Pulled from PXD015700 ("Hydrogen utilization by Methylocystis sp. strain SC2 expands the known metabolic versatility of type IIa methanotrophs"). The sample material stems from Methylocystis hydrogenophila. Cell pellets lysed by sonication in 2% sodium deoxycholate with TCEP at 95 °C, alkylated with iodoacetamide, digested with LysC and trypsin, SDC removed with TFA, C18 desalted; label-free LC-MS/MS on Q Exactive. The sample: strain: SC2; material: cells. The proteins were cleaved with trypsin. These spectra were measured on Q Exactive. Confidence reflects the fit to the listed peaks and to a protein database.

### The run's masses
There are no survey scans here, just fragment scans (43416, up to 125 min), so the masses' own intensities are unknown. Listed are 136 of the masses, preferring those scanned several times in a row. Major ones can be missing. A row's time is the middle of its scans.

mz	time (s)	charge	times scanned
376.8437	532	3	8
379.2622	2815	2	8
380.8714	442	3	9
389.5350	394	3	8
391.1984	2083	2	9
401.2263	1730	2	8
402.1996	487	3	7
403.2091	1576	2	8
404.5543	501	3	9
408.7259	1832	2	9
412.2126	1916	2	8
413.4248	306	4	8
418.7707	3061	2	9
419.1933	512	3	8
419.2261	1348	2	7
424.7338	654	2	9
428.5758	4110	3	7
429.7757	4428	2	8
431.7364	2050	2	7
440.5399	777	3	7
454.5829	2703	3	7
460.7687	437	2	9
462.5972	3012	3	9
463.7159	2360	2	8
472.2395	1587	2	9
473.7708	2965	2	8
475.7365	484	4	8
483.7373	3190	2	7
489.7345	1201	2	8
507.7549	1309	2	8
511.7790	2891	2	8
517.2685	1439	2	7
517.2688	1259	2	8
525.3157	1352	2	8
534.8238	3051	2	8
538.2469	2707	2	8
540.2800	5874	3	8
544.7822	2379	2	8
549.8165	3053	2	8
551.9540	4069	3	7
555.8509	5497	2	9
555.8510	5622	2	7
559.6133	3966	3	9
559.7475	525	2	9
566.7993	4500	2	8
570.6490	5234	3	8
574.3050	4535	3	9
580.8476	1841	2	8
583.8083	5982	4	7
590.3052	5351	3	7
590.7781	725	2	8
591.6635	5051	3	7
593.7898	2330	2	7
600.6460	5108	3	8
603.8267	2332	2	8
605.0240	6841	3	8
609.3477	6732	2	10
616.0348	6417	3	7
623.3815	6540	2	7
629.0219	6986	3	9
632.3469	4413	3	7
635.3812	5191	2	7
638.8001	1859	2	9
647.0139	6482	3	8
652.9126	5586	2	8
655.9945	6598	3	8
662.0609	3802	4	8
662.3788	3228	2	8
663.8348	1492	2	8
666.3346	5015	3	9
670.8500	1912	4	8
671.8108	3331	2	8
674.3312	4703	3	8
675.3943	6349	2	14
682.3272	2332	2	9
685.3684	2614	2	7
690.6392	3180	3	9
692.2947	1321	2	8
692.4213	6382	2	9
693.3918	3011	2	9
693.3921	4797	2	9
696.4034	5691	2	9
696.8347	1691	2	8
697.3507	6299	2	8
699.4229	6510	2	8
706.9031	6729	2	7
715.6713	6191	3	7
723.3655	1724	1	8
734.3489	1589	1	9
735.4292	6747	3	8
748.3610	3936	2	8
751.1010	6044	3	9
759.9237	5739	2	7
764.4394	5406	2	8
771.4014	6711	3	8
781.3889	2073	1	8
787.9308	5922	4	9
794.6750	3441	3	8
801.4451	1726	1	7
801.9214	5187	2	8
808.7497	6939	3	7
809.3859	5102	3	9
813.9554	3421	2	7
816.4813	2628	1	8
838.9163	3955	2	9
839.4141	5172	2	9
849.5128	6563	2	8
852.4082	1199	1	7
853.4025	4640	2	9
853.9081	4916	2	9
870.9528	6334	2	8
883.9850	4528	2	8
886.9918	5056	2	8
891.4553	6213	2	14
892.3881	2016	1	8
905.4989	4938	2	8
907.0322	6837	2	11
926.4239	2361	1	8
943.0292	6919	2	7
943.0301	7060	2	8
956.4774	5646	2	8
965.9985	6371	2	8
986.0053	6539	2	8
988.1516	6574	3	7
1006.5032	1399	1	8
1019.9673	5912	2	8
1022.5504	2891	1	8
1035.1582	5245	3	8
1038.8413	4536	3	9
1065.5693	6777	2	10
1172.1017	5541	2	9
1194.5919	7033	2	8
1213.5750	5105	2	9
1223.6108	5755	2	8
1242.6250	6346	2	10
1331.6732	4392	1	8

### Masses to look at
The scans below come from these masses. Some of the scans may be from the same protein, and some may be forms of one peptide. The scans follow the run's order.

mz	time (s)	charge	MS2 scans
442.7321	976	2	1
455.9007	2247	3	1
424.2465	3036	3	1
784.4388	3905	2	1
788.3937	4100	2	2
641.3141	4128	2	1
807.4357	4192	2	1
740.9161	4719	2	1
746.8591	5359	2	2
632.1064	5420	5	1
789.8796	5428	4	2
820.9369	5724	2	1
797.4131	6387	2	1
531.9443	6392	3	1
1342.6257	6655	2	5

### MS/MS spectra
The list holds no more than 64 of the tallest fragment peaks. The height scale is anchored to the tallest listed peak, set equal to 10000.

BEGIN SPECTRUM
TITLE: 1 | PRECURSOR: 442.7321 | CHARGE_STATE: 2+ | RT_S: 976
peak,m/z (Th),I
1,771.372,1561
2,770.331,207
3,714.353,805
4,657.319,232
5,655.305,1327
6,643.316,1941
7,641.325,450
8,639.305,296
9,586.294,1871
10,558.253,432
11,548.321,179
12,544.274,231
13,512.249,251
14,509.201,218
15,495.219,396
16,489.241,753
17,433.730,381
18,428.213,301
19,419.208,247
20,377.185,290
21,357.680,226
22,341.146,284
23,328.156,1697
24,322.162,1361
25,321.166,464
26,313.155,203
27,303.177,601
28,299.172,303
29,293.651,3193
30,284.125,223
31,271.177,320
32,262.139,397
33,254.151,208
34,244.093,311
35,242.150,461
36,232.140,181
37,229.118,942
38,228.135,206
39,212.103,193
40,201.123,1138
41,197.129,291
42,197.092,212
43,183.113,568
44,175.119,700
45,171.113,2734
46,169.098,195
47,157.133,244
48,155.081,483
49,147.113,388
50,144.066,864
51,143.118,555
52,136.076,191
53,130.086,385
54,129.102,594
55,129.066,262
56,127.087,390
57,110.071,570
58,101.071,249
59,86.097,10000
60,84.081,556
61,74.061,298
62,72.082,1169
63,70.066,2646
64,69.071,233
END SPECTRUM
Shortlist: {"LGAGPGEAGR": "almost certain"}
Peak annotations: 70.066 imm. P; 86.097 imm. L/I; 101.071 internal GA-CO; 127.087 internal GP-CO; 129.066 internal GA; 143.118 a2; 155.081 internal GP; 171.113 b2; 175.119 y1; 212.103 internal GPG; 232.140 y2; 242.150 b3; 271.177 a4; 284.125 internal PGE; 293.651 y6²⁺; 299.172 b4; 303.177 y3; 313.155 y7-H2O²⁺; 322.162 y7²⁺; 341.146 internal GPGE; 357.680 y8²⁺; 377.185 y9-H2O²⁺; 433.730 p-H2O²⁺; 489.241 y5; 586.294 y6; 643.316 y7; 714.353 y8; 771.372 y9

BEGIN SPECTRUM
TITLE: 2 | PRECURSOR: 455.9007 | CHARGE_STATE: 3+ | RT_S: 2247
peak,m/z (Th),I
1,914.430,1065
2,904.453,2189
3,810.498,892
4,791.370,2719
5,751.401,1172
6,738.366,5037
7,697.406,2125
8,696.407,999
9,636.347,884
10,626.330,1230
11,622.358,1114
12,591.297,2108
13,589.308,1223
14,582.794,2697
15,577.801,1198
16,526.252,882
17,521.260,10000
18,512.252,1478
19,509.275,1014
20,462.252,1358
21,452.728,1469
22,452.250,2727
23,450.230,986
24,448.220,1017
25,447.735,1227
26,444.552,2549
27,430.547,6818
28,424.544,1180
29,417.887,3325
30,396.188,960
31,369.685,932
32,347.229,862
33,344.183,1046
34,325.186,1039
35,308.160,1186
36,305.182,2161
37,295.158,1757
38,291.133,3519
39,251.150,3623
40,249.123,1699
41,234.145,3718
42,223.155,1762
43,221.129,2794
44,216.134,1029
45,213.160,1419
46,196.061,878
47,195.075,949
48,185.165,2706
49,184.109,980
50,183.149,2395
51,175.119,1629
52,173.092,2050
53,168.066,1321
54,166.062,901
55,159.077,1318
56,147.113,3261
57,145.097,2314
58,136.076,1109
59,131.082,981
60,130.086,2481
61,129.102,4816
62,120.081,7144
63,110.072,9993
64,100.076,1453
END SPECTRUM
Shortlist: {"NPIHLSDHFASK": "almost certain"}
Peak annotations: 110.072 imm. H; 120.081 imm. F; 129.102 y1-H2O; 130.086 y1-NH3; 131.082 internal AS-CO; 147.113 y1; 159.077 internal AS; 184.109 a2; 195.075 b2-NH3; 216.134 y2-H2O; 223.155 internal IH-CO; 234.145 y2; 251.150 internal IH; 295.158 y5²⁺; 305.182 y3; 308.160 b3-NH3; 325.186 b3; 396.188 y7²⁺; 417.887 y11³⁺; 450.230 p-NH3³⁺; 452.250 y4; 452.728 y8²⁺; 512.252 y9-H2O²⁺; 521.260 y9²⁺; 577.801 y10²⁺; 589.308 y5; 626.330 y11²⁺; 791.370 y7; 904.453 y8

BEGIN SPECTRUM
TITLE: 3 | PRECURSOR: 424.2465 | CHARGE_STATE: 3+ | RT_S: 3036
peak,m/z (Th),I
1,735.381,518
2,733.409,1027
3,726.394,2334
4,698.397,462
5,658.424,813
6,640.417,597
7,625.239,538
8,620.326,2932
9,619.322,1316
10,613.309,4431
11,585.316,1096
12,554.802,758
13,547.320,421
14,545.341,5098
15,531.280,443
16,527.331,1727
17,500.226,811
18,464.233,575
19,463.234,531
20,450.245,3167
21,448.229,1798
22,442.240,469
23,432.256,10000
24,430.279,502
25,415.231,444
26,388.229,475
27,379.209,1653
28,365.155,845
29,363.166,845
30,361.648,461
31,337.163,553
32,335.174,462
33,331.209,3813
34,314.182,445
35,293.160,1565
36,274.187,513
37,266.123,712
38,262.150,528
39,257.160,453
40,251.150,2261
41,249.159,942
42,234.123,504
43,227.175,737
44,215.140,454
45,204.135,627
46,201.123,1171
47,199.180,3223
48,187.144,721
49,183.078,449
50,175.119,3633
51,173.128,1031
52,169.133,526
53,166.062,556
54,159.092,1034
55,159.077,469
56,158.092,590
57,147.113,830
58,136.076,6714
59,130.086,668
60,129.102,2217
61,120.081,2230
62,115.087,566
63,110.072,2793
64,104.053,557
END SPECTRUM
Shortlist: {"IHQAYLLTGVR": "almost certain"}
Peak annotations: 110.072 imm. H; 136.076 imm. Y; 158.092 y1-NH3; 159.077 internal TG; 175.119 y1; 187.144 internal LT-CO; 199.180 internal LL-CO; 215.140 internal LT; 227.175 internal LL; 251.150 b2; 257.160 y2-NH3; 266.123 internal HQ; 274.187 y2; 314.182 y3-NH3; 331.209 y3; 337.163 internal HQA; 363.166 internal QAY; 379.209 b3; 415.231 y4-NH3; 432.256 y4; 450.245 b4; 500.226 internal HQAY; 527.331 y5-H2O; 545.341 y5; 585.316 a5; 613.309 b5; 640.417 y6-H2O; 658.424 y6; 698.397 a6; 726.394 b6

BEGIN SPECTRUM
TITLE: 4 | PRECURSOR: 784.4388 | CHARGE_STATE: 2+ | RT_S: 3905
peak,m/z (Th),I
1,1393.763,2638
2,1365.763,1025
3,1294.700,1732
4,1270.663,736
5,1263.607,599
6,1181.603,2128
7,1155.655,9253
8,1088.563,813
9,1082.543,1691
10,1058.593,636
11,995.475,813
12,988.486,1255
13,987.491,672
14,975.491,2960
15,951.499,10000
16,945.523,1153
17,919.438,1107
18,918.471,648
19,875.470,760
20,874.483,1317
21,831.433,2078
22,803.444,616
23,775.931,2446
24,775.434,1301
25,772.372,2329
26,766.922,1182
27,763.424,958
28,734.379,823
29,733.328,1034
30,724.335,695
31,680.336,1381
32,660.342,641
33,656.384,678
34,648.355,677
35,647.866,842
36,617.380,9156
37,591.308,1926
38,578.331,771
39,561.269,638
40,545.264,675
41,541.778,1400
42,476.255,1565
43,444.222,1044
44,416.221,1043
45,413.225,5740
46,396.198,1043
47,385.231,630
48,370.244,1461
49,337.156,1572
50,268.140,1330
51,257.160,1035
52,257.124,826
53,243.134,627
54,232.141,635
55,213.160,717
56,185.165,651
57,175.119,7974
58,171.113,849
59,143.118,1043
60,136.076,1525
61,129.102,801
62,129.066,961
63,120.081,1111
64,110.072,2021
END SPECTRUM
Shortlist: {"GAQRPLAAADMVLVR": "almost certain"}
Peak annotations: 129.066 b2; 175.119 y1; 185.165 internal VL-CO; 213.160 internal VL; 257.124 b3; 257.160 y2-NH3; 370.244 y3-NH3; 385.231 a4; 396.198 b4-NH3; 413.225 b4; 476.255 b10²⁺; 541.778 b11²⁺; 578.331 y11²⁺; 591.308 b12²⁺; 617.380 y5; 647.866 y12-NH3²⁺; 656.384 y12²⁺; 775.434 p-H2O²⁺; 775.931 p-NH3²⁺; 803.444 y7; 874.483 y8; 945.523 y9; 951.499 b10; 1058.593 y10; 1082.543 b11; 1155.655 y11; 1181.603 b12; 1294.700 b13; 1365.763 a14; 1393.763 b14

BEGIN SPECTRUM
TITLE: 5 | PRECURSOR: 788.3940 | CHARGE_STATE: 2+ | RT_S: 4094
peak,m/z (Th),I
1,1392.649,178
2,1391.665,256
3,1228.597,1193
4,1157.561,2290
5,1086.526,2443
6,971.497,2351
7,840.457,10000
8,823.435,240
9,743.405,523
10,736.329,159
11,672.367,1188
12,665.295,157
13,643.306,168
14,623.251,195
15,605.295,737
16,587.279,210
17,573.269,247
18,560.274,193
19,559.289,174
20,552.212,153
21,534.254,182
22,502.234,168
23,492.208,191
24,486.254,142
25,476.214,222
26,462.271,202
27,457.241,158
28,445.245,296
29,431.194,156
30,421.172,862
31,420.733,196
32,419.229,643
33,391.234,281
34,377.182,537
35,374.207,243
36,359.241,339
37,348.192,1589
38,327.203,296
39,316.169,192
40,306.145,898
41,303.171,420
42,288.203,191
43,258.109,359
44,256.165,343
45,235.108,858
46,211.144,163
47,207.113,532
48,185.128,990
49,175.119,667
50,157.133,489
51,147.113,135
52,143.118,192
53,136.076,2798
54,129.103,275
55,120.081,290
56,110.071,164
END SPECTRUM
Shortlist: {"LAYAADMPSPAEALR": "almost certain"}
Peak annotations: 136.076 imm. Y; 157.133 a2; 175.119 y1; 185.128 b2; 207.113 internal AY-CO; 235.108 internal AY; 258.109 internal AAD; 288.203 y2; 306.145 internal AYA; 348.192 b3; 359.241 y3; 377.182 internal AYAA; 391.234 a4; 419.229 b4; 420.733 y8²⁺; 421.172 internal YAAD; 486.254 y9²⁺; 587.279 b6-H2O; 605.295 b6; 736.329 b7; 743.405 y7; 823.435 y8-NH3; 840.457 y8; 971.497 y9; 1086.526 y10; 1157.561 y11; 1228.597 y12; 1391.665 y13

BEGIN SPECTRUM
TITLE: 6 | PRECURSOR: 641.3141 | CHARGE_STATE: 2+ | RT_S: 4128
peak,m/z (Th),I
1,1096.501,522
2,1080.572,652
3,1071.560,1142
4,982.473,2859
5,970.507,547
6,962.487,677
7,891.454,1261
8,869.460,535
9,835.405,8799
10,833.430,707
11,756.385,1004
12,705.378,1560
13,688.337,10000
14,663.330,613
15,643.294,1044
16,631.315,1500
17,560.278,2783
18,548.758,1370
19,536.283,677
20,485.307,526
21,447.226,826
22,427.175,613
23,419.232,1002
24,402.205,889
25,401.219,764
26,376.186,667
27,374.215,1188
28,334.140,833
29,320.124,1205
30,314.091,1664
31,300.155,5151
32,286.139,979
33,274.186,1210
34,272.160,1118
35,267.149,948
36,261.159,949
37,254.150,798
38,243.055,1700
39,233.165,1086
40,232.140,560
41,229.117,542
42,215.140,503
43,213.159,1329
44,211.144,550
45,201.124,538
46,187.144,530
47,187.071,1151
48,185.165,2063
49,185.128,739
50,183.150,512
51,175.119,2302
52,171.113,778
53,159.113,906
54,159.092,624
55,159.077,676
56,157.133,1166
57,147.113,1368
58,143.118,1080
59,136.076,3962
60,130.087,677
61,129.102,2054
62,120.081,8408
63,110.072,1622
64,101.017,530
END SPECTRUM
Shortlist: {"ADLFFGAGEAAGR": "almost certain"}
Peak annotations: 120.081 imm. F; 159.077 a2; 175.119 y1; 187.071 b2; 201.124 internal DL-CO; 229.117 internal DL; 232.140 y2; 233.165 internal LF-CO; 261.159 internal LF; 272.160 a3; 300.155 b3; 374.215 y4; 376.186 internal DLF; 419.232 a4; 447.226 b4; 560.278 y6; 631.315 y7; 688.337 y8; 835.405 y9; 982.473 y10

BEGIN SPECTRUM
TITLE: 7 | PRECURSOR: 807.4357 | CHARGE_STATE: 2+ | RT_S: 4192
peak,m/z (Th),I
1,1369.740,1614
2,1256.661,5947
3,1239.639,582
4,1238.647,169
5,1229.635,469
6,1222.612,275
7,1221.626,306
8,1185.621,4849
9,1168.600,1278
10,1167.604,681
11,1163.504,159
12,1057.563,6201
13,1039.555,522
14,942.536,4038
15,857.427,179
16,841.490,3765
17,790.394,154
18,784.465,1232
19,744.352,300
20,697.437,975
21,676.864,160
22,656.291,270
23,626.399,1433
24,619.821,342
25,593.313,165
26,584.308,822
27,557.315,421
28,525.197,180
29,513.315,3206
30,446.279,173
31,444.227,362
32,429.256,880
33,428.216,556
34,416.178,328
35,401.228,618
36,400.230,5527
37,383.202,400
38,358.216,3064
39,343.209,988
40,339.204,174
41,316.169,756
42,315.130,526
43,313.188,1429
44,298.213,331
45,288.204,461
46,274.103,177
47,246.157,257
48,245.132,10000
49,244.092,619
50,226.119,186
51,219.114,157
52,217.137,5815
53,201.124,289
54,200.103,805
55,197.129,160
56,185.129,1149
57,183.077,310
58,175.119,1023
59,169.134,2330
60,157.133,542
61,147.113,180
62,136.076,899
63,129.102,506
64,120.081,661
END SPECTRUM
Shortlist: {"LMIAQDTGSAIIGPAR": "almost certain"}
Peak annotations: 157.133 internal IA-CO; 175.119 y1; 185.129 internal IA; 200.103 internal AQ; 217.137 a2; 226.119 internal GPA; 244.092 internal QD; 245.132 b2; 246.157 y2; 274.103 internal DTG; 298.213 internal AII; 313.188 internal IAQ; 315.130 internal AQD; 316.169 internal MIA; 339.204 internal IGPA; 343.209 y3; 358.216 b3; 383.202 y4-NH3; 400.230 y4; 416.178 internal AQDT; 428.216 internal IAQD; 429.256 b4; 444.227 internal MIAQ; 513.315 y5; 557.315 b5; 584.308 y12-H2O²⁺; 593.313 y12²⁺; 626.399 y6; 676.864 y14-NH3²⁺; 697.437 y7; 784.465 y8; 841.490 y9; 942.536 y10; 1039.555 y11-H2O; 1057.563 y11; 1167.604 y12-H2O; 1168.600 y12-NH3; 1185.621 y12; 1238.647 y13-H2O; 1239.639 y13-NH3; 1256.661 y13; 1369.740 y14

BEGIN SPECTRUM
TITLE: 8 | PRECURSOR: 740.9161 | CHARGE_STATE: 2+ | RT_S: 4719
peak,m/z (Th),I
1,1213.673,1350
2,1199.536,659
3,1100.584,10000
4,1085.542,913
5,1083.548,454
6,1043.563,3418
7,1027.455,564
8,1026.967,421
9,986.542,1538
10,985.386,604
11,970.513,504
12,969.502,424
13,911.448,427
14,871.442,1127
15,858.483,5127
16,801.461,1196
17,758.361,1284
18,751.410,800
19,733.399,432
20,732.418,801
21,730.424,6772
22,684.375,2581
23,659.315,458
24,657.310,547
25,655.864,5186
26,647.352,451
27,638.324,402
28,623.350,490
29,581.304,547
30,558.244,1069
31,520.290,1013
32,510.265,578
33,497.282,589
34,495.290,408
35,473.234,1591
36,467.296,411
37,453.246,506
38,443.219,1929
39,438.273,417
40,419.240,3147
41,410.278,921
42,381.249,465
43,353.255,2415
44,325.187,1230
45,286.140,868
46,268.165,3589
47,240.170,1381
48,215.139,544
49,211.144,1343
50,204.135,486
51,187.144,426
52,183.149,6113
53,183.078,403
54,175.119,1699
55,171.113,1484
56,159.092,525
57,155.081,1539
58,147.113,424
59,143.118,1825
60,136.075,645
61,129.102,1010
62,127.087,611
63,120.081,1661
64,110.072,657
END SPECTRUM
Shortlist: {"IGPIGGQGAPLTPFR": "almost certain"}
Peak annotations: 120.081 imm. F; 127.087 internal GP-CO; 143.118 a2; 155.081 internal GP; 171.113 b2; 175.119 y1; 183.149 internal PI-CO; 187.144 internal LT-CO; 211.144 internal PI; 215.139 internal LT; 240.170 a3; 268.165 b3; 325.187 internal GPIG; 353.255 a4; 381.249 b4; 410.278 a5; 419.240 y3; 438.273 b5; 453.246 internal PIGGQ; 467.296 a6; 495.290 b6; 510.265 internal PIGGQG; 520.290 y4; 623.350 b7; 647.352 y13-NH3²⁺; 655.864 y13²⁺; 684.375 y14²⁺; 730.424 y6; 733.399 b9-H2O; 751.410 b9; 801.461 y7; 858.483 y8; 986.542 y9; 1043.563 y10; 1083.548 y11-NH3; 1100.584 y11; 1213.673 y12

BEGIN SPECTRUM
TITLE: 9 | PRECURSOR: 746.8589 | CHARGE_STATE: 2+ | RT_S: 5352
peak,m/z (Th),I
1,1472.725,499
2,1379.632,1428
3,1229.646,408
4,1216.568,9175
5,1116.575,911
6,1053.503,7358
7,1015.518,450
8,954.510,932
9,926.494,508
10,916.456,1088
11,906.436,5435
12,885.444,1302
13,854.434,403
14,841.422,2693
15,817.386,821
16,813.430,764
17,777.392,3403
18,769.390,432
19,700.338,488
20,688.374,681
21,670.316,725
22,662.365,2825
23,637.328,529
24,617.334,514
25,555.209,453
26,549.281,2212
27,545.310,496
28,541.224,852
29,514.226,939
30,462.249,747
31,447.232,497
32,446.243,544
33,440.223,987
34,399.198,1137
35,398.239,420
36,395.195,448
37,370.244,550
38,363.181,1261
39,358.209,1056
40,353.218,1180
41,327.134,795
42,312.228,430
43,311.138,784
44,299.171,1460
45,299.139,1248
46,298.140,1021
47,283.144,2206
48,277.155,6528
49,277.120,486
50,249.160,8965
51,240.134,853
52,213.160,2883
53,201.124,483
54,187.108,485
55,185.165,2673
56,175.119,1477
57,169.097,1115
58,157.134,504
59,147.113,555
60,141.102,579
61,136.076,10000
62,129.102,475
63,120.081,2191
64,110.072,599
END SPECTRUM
Shortlist: {"IYYFEDLSVGMR": "almost certain"}
Peak annotations: 120.081 imm. F; 136.076 imm. Y; 169.097 internal SV-H2O; 175.119 y1; 187.108 internal SV; 201.124 internal LS; 249.160 a2; 277.120 internal FE; 277.155 b2; 283.144 internal YF-CO; 299.139 internal YY-CO; 311.138 internal YF; 327.134 internal YY; 363.181 y3; 462.249 y4; 549.281 y5; 555.209 internal YFED; 662.365 y6; 777.392 y7; 906.436 y8; 1053.503 y9; 1216.568 y10; 1379.632 y11

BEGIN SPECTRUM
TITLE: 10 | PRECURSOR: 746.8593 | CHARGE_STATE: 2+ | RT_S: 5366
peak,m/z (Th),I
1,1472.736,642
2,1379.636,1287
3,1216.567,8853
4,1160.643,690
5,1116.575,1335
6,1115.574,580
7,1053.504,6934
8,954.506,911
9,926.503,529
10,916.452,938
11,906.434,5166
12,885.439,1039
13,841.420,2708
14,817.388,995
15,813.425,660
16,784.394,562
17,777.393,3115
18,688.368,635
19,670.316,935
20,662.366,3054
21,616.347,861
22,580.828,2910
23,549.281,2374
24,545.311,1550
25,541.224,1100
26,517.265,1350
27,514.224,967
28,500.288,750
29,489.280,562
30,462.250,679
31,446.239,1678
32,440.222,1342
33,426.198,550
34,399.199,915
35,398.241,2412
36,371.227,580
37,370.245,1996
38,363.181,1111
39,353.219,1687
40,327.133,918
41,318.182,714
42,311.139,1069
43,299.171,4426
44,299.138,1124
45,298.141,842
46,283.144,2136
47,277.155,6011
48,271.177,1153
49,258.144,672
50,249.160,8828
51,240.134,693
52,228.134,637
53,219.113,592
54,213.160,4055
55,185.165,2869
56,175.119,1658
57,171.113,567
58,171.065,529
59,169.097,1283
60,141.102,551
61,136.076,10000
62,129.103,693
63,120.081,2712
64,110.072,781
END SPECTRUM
Same precursor as scan 9 and at about the same time. Shared peaks include that scan's y4, y5, y6, y7, y8, y9, y10 and y11.
Shortlist: {"IYYFEDLSVGMR": "almost certain"}
Peak annotations: 120.081 imm. F; 136.076 imm. Y; 175.119 y1; 249.160 a2; 277.155 b2; 283.144 internal YF-CO; 299.138 internal YY-CO; 311.139 internal YF; 327.133 internal YY; 363.181 y3; 440.222 b3; 462.250 y4; 549.281 y5; 662.366 y6; 777.393 y7; 906.434 y8; 1053.504 y9; 1216.567 y10; 1379.636 y11

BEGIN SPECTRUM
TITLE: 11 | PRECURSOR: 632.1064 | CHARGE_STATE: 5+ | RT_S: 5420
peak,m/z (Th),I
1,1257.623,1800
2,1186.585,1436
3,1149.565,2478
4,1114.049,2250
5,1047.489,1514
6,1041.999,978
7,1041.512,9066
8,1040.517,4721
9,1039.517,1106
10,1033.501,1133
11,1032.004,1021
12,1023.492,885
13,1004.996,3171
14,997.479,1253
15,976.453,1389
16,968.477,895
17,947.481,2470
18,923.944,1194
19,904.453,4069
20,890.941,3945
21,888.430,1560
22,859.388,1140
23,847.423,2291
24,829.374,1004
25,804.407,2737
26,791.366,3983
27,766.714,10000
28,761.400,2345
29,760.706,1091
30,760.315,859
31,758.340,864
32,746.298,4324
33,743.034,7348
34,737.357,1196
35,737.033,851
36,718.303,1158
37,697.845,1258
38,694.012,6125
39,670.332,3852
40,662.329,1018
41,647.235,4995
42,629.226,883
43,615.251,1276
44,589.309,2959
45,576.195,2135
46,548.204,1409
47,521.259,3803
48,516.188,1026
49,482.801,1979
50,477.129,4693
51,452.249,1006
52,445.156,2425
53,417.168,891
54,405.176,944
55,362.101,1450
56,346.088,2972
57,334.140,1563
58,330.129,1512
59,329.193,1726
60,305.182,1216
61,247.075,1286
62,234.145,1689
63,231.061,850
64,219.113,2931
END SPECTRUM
Compared with scan 2, the neutral mass is about 1790.82 Da heavier. The peaks in common include that scan's y2, y3, y4, y5, y7, y8 and y9²⁺.
Shortlist: {"AVMDDDVIAFADLSGDRNPIHLSDHFASK": "almost certain"}
Peak annotations: 219.113 internal AF; 231.061 internal DD; 234.145 y2; 247.075 internal MD; 305.182 y3; 330.129 internal DDV; 334.140 internal FAD; 346.088 internal DDD; 362.101 internal MDD; 405.176 internal AFAD; 445.156 internal DDDV; 452.249 y4; 477.129 internal MDDD; 521.259 y9²⁺; 589.309 y5; 629.226 b6-H2O; 647.235 b6; 670.332 y18³⁺; 694.012 y19³⁺; 718.303 a7; 743.034 y20³⁺; 746.298 b7; 761.400 y13²⁺; 766.714 y21³⁺; 791.366 y7; 804.407 y22³⁺; 847.423 y15²⁺; 859.388 b8; 890.941 y16²⁺; 904.453 y8; 947.481 y17²⁺; 1004.996 y18²⁺; 1023.492 y9-H2O; 1032.004 y19-NH3²⁺; 1040.517 y19²⁺; 1041.512 y9; 1114.049 y20²⁺; 1149.565 y21²⁺

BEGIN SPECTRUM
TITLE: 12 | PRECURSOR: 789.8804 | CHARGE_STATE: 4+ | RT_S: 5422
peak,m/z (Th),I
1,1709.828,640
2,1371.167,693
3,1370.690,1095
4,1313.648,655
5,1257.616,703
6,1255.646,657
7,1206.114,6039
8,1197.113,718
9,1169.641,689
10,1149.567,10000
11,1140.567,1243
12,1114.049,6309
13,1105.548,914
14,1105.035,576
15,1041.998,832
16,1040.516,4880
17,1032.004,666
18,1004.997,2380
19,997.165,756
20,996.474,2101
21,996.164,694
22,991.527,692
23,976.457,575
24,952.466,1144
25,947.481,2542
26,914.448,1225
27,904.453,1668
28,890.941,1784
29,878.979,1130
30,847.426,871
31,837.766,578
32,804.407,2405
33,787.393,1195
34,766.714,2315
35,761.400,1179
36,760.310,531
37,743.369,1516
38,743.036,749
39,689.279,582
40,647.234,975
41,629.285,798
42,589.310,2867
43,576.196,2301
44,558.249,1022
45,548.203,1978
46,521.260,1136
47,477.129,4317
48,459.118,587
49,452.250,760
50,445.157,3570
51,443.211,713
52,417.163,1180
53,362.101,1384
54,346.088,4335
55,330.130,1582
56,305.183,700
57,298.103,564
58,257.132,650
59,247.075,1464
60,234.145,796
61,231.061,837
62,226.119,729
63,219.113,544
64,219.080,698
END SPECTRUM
Same neutral mass as scan 11, at another charge and at about the same time. Shared peaks include that scan's y17²⁺, y18²⁺, y19²⁺, y20²⁺, y20³⁺, y21²⁺, y21³⁺ and y22³⁺.
Shortlist: {"AVMDDDVIAFADLSGDRNPIHLSDHFASK": "almost certain"}
Peak annotations: 219.080 internal MD-CO; 219.113 internal AF; 231.061 internal DD; 234.145 y2; 247.075 internal MD; 305.183 y3; 330.130 internal DDV; 346.088 internal DDD; 362.101 internal MDD; 443.211 internal DDVI; 445.157 internal DDDV; 452.250 y4; 477.129 internal MDDD; 521.260 y9²⁺; 589.310 y5; 647.234 b6; 743.036 y20³⁺; 743.369 y20³⁺ 13C; 761.400 y13²⁺; 766.714 y21³⁺; 804.407 y22³⁺; 847.426 y15²⁺; 890.941 y16²⁺; 904.453 y8; 947.481 y17²⁺; 952.466 y26³⁺; 996.474 y18-NH3²⁺; 1004.997 y18²⁺; 1032.004 y19-NH3²⁺; 1040.516 y19²⁺; 1105.035 y20-H2O²⁺; 1114.049 y20²⁺; 1140.567 y21-H2O²⁺; 1149.567 y21²⁺; 1197.113 y22-H2O²⁺; 1206.114 y22²⁺; 1255.646 y23²⁺

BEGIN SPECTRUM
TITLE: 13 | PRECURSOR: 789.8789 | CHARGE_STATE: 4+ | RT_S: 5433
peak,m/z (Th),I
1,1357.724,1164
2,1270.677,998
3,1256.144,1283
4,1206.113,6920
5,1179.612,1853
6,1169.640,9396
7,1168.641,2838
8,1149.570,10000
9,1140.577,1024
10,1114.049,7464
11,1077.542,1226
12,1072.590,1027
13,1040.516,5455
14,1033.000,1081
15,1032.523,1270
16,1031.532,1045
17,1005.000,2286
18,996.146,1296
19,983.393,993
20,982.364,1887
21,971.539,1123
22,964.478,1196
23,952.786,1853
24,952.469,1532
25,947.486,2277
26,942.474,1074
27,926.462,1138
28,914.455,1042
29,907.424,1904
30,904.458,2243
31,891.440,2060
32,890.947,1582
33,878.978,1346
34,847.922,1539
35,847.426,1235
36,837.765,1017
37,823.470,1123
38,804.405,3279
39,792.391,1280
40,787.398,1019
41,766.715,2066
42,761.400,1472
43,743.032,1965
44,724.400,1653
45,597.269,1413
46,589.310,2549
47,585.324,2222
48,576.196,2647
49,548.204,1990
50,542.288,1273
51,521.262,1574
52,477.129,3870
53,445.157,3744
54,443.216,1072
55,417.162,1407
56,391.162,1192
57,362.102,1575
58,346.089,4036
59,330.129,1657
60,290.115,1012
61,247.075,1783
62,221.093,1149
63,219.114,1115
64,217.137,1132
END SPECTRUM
The same precursor as scan 12 and at about the same time. The peaks in common include scan 12's y19²⁺, y20²⁺, y20³⁺, y21²⁺, y21³⁺, y22²⁺, y22³⁺ and y26³⁺.
Shortlist: {"AVMDDDVIAFADLSGDRNPIHLSDHFASK": "almost certain"}
Peak annotations: 219.114 internal AF; 247.075 internal MD; 330.129 internal DDV; 346.089 internal DDD; 362.102 internal MDD; 443.216 internal DDVI; 445.157 internal DDDV; 477.129 internal MDDD; 521.262 y9²⁺; 589.310 y5; 743.032 y20³⁺; 761.400 y13²⁺; 766.715 y21³⁺; 804.405 y22³⁺; 847.426 y15²⁺; 847.922 y15²⁺ 13C; 890.947 y16²⁺; 904.458 y8; 947.486 y17²⁺; 952.469 y26³⁺; 996.146 y27³⁺; 1005.000 y18²⁺; 1040.516 y19²⁺; 1114.049 y20²⁺; 1140.577 y21-H2O²⁺; 1149.570 y21²⁺; 1206.113 y22²⁺

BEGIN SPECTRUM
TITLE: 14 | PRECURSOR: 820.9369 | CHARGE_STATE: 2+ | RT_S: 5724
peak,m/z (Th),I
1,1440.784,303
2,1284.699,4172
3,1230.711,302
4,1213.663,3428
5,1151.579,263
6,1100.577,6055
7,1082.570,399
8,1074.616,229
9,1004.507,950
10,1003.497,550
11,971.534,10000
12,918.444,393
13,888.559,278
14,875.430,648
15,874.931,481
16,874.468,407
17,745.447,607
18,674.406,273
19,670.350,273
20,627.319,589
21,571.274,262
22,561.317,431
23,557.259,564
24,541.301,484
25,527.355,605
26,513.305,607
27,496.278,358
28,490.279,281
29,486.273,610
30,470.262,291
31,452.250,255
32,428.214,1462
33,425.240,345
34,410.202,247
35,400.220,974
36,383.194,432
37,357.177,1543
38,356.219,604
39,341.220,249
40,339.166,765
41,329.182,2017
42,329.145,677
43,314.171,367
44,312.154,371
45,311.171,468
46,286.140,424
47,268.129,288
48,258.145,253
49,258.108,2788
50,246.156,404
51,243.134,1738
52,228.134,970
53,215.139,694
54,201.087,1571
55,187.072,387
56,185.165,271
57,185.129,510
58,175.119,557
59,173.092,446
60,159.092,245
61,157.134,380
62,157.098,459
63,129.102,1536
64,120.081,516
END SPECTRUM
Shortlist: unknown

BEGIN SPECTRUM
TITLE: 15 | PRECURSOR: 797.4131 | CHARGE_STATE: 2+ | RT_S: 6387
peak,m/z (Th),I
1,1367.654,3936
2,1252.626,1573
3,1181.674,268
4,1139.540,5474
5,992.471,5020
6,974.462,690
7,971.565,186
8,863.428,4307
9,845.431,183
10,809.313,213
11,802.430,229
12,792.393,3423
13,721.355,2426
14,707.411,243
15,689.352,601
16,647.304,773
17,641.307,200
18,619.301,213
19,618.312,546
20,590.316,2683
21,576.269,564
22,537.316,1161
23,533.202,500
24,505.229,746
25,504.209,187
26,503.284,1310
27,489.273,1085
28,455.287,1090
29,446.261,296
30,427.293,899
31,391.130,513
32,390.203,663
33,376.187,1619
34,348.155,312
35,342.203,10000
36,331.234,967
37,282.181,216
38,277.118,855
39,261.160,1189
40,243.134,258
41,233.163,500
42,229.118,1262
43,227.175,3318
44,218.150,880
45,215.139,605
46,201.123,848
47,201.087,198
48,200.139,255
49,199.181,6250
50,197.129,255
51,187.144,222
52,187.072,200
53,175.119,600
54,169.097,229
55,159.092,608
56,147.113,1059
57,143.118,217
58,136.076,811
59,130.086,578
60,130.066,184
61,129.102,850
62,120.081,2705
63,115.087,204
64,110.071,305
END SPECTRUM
Shortlist: {"IIDLFEAAMSGDIAK": "almost certain"}
Peak annotations: 120.081 imm. F; 129.102 y1-H2O; 130.086 y1-NH3; 147.113 y1; 199.181 a2; 200.139 y2-H2O; 201.087 internal EA; 201.123 y2-NH3; 218.150 y2; 227.175 b2; 229.118 internal ID; 233.163 internal LF-CO; 261.160 internal LF; 277.118 internal FE; 331.234 y3; 342.203 b3; 348.155 internal FEA; 376.187 internal DLF; 390.203 internal LFE; 391.130 internal MSGD; 427.293 a4; 446.261 y4; 455.287 b4; 489.273 internal IDLF; 503.284 y5; 505.229 internal DLFE; 590.316 y6; 721.355 y7; 792.393 y8; 802.430 b7; 863.428 y9; 974.462 y10-H2O; 992.471 y10; 1139.540 y11; 1252.626 y12; 1367.654 y13

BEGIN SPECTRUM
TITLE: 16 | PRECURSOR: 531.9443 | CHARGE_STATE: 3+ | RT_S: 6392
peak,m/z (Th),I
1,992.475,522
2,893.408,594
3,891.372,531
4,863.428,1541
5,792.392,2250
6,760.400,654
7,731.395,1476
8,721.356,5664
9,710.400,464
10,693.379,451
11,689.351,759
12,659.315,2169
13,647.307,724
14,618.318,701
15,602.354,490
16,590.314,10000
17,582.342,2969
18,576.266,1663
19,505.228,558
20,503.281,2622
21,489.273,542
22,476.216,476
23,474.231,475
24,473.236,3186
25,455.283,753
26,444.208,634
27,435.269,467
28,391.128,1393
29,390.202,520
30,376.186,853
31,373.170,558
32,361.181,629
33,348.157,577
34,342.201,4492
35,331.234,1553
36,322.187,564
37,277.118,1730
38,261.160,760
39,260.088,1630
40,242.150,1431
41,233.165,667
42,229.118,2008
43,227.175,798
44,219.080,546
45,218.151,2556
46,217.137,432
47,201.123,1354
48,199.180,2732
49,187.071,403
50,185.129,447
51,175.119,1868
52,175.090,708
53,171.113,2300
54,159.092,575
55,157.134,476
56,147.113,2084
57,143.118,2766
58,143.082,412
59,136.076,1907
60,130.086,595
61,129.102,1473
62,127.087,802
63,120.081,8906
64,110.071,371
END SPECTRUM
The same neutral mass as scan 15, at another charge and at about the same time. The peaks in common include scan 15's y2, y3, y5, y6, y7, y8, y9 and y10.
Shortlist: {"IIDLFEAAMSGDIAK": "almost certain"}
Peak annotations: 120.081 imm. F; 129.102 y1-H2O; 130.086 y1-NH3; 143.082 internal AA; 147.113 y1; 157.134 internal IA-CO; 185.129 internal IA; 199.180 a2; 201.123 y2-NH3; 218.151 y2; 219.080 internal MS; 227.175 b2; 229.118 internal ID; 233.165 internal LF-CO; 260.088 internal SGD; 261.160 internal LF; 277.118 internal FE; 331.234 y3; 342.201 b3; 348.157 internal FEA; 361.181 y7²⁺; 373.170 internal SGDI; 376.186 internal DLF; 390.202 internal LFE; 391.128 internal MSGD; 455.283 b4; 489.273 internal IDLF; 503.281 y5; 505.228 internal DLFE; 590.314 y6; 602.354 b5; 721.356 y7; 731.395 b6; 792.392 y8; 863.428 y9; 992.475 y10

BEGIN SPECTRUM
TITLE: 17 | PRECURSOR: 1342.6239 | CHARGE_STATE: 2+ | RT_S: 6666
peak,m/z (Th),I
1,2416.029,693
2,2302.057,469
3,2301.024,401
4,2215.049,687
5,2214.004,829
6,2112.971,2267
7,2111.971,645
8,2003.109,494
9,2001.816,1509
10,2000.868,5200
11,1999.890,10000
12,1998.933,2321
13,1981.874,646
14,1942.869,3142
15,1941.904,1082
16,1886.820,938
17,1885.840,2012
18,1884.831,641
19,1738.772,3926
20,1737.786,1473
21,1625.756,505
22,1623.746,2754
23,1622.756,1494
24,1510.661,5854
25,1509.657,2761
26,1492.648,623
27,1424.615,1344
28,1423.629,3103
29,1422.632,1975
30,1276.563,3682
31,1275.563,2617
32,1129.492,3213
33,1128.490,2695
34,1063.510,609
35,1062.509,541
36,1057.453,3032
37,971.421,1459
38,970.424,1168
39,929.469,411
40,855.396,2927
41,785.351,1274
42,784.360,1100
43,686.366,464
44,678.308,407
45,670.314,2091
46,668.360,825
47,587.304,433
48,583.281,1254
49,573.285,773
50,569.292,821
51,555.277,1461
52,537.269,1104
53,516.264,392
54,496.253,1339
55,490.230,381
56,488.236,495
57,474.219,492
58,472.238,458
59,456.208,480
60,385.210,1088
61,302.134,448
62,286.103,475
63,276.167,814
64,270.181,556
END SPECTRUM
Shortlist: no peptide assigned

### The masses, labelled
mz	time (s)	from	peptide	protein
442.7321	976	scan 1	LGAGPGEAGR	a variant or close relative of peptidoglycan lytic exotransglycosylase (A0ABX6EIG1)
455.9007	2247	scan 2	NPIHLSDHFASK	MaoC family dehydratase (A0ABX6EJL9)
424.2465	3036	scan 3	IHQAYLLTGVR	dnaX
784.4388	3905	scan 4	GAQRPLAAADMVLVR	a variant or close relative of dnaX
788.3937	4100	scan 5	LAYAADMPSPAEALR	dnaX
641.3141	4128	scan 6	ADLFFGAGEAAGR	peptidoglycan lytic exotransglycosylase (A0ABX6EIG1)
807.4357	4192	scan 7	LMIAQDTGSAIIGPAR	peptidoglycan lytic exotransglycosylase (A0ABX6EIG1)
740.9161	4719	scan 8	IGPIGGQGAPLTPFR	peptidoglycan lytic exotransglycosylase (A0ABX6EIG1)
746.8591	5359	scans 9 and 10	IYYFEDLSVGMR	MaoC family dehydratase (A0ABX6EJL9)
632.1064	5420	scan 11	AVMDDDVIAFADLSGDRNPIHLSDHFASK	MaoC family dehydratase (A0ABX6EJL9)
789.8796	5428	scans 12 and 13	AVMDDDVIAFADLSGDRNPIHLSDHFASK	MaoC family dehydratase (A0ABX6EJL9)
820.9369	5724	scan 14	unlabelled	-
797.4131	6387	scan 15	IIDLFEAAMSGDIAK	dnaX
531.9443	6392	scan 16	IIDLFEAAMSGDIAK	dnaX
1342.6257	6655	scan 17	unlabelled	-

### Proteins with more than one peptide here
- Scans 1, 6, 7 and 8: 4 peptides of peptidoglycan lytic exotransglycosylase (F7D13_09315, A0ABX6EIG1, Methylocystis rosea) or of its close relatives.
- Scans 2, 9, 10, 11, 12 and 13: 3 peptides of MaoC family dehydratase (F7D13_09280, A0ABX6EJL9, Methylocystis rosea). These scans cover residues 7-18 and 24-52 of its 161 residues.
- Scans 3, 4, 5, 15 and 16: 4 peptides of DNA polymerase III subunit gamma/tau (dnaX, A0A3G8M843, Methylocystis rosea) or of its close relatives.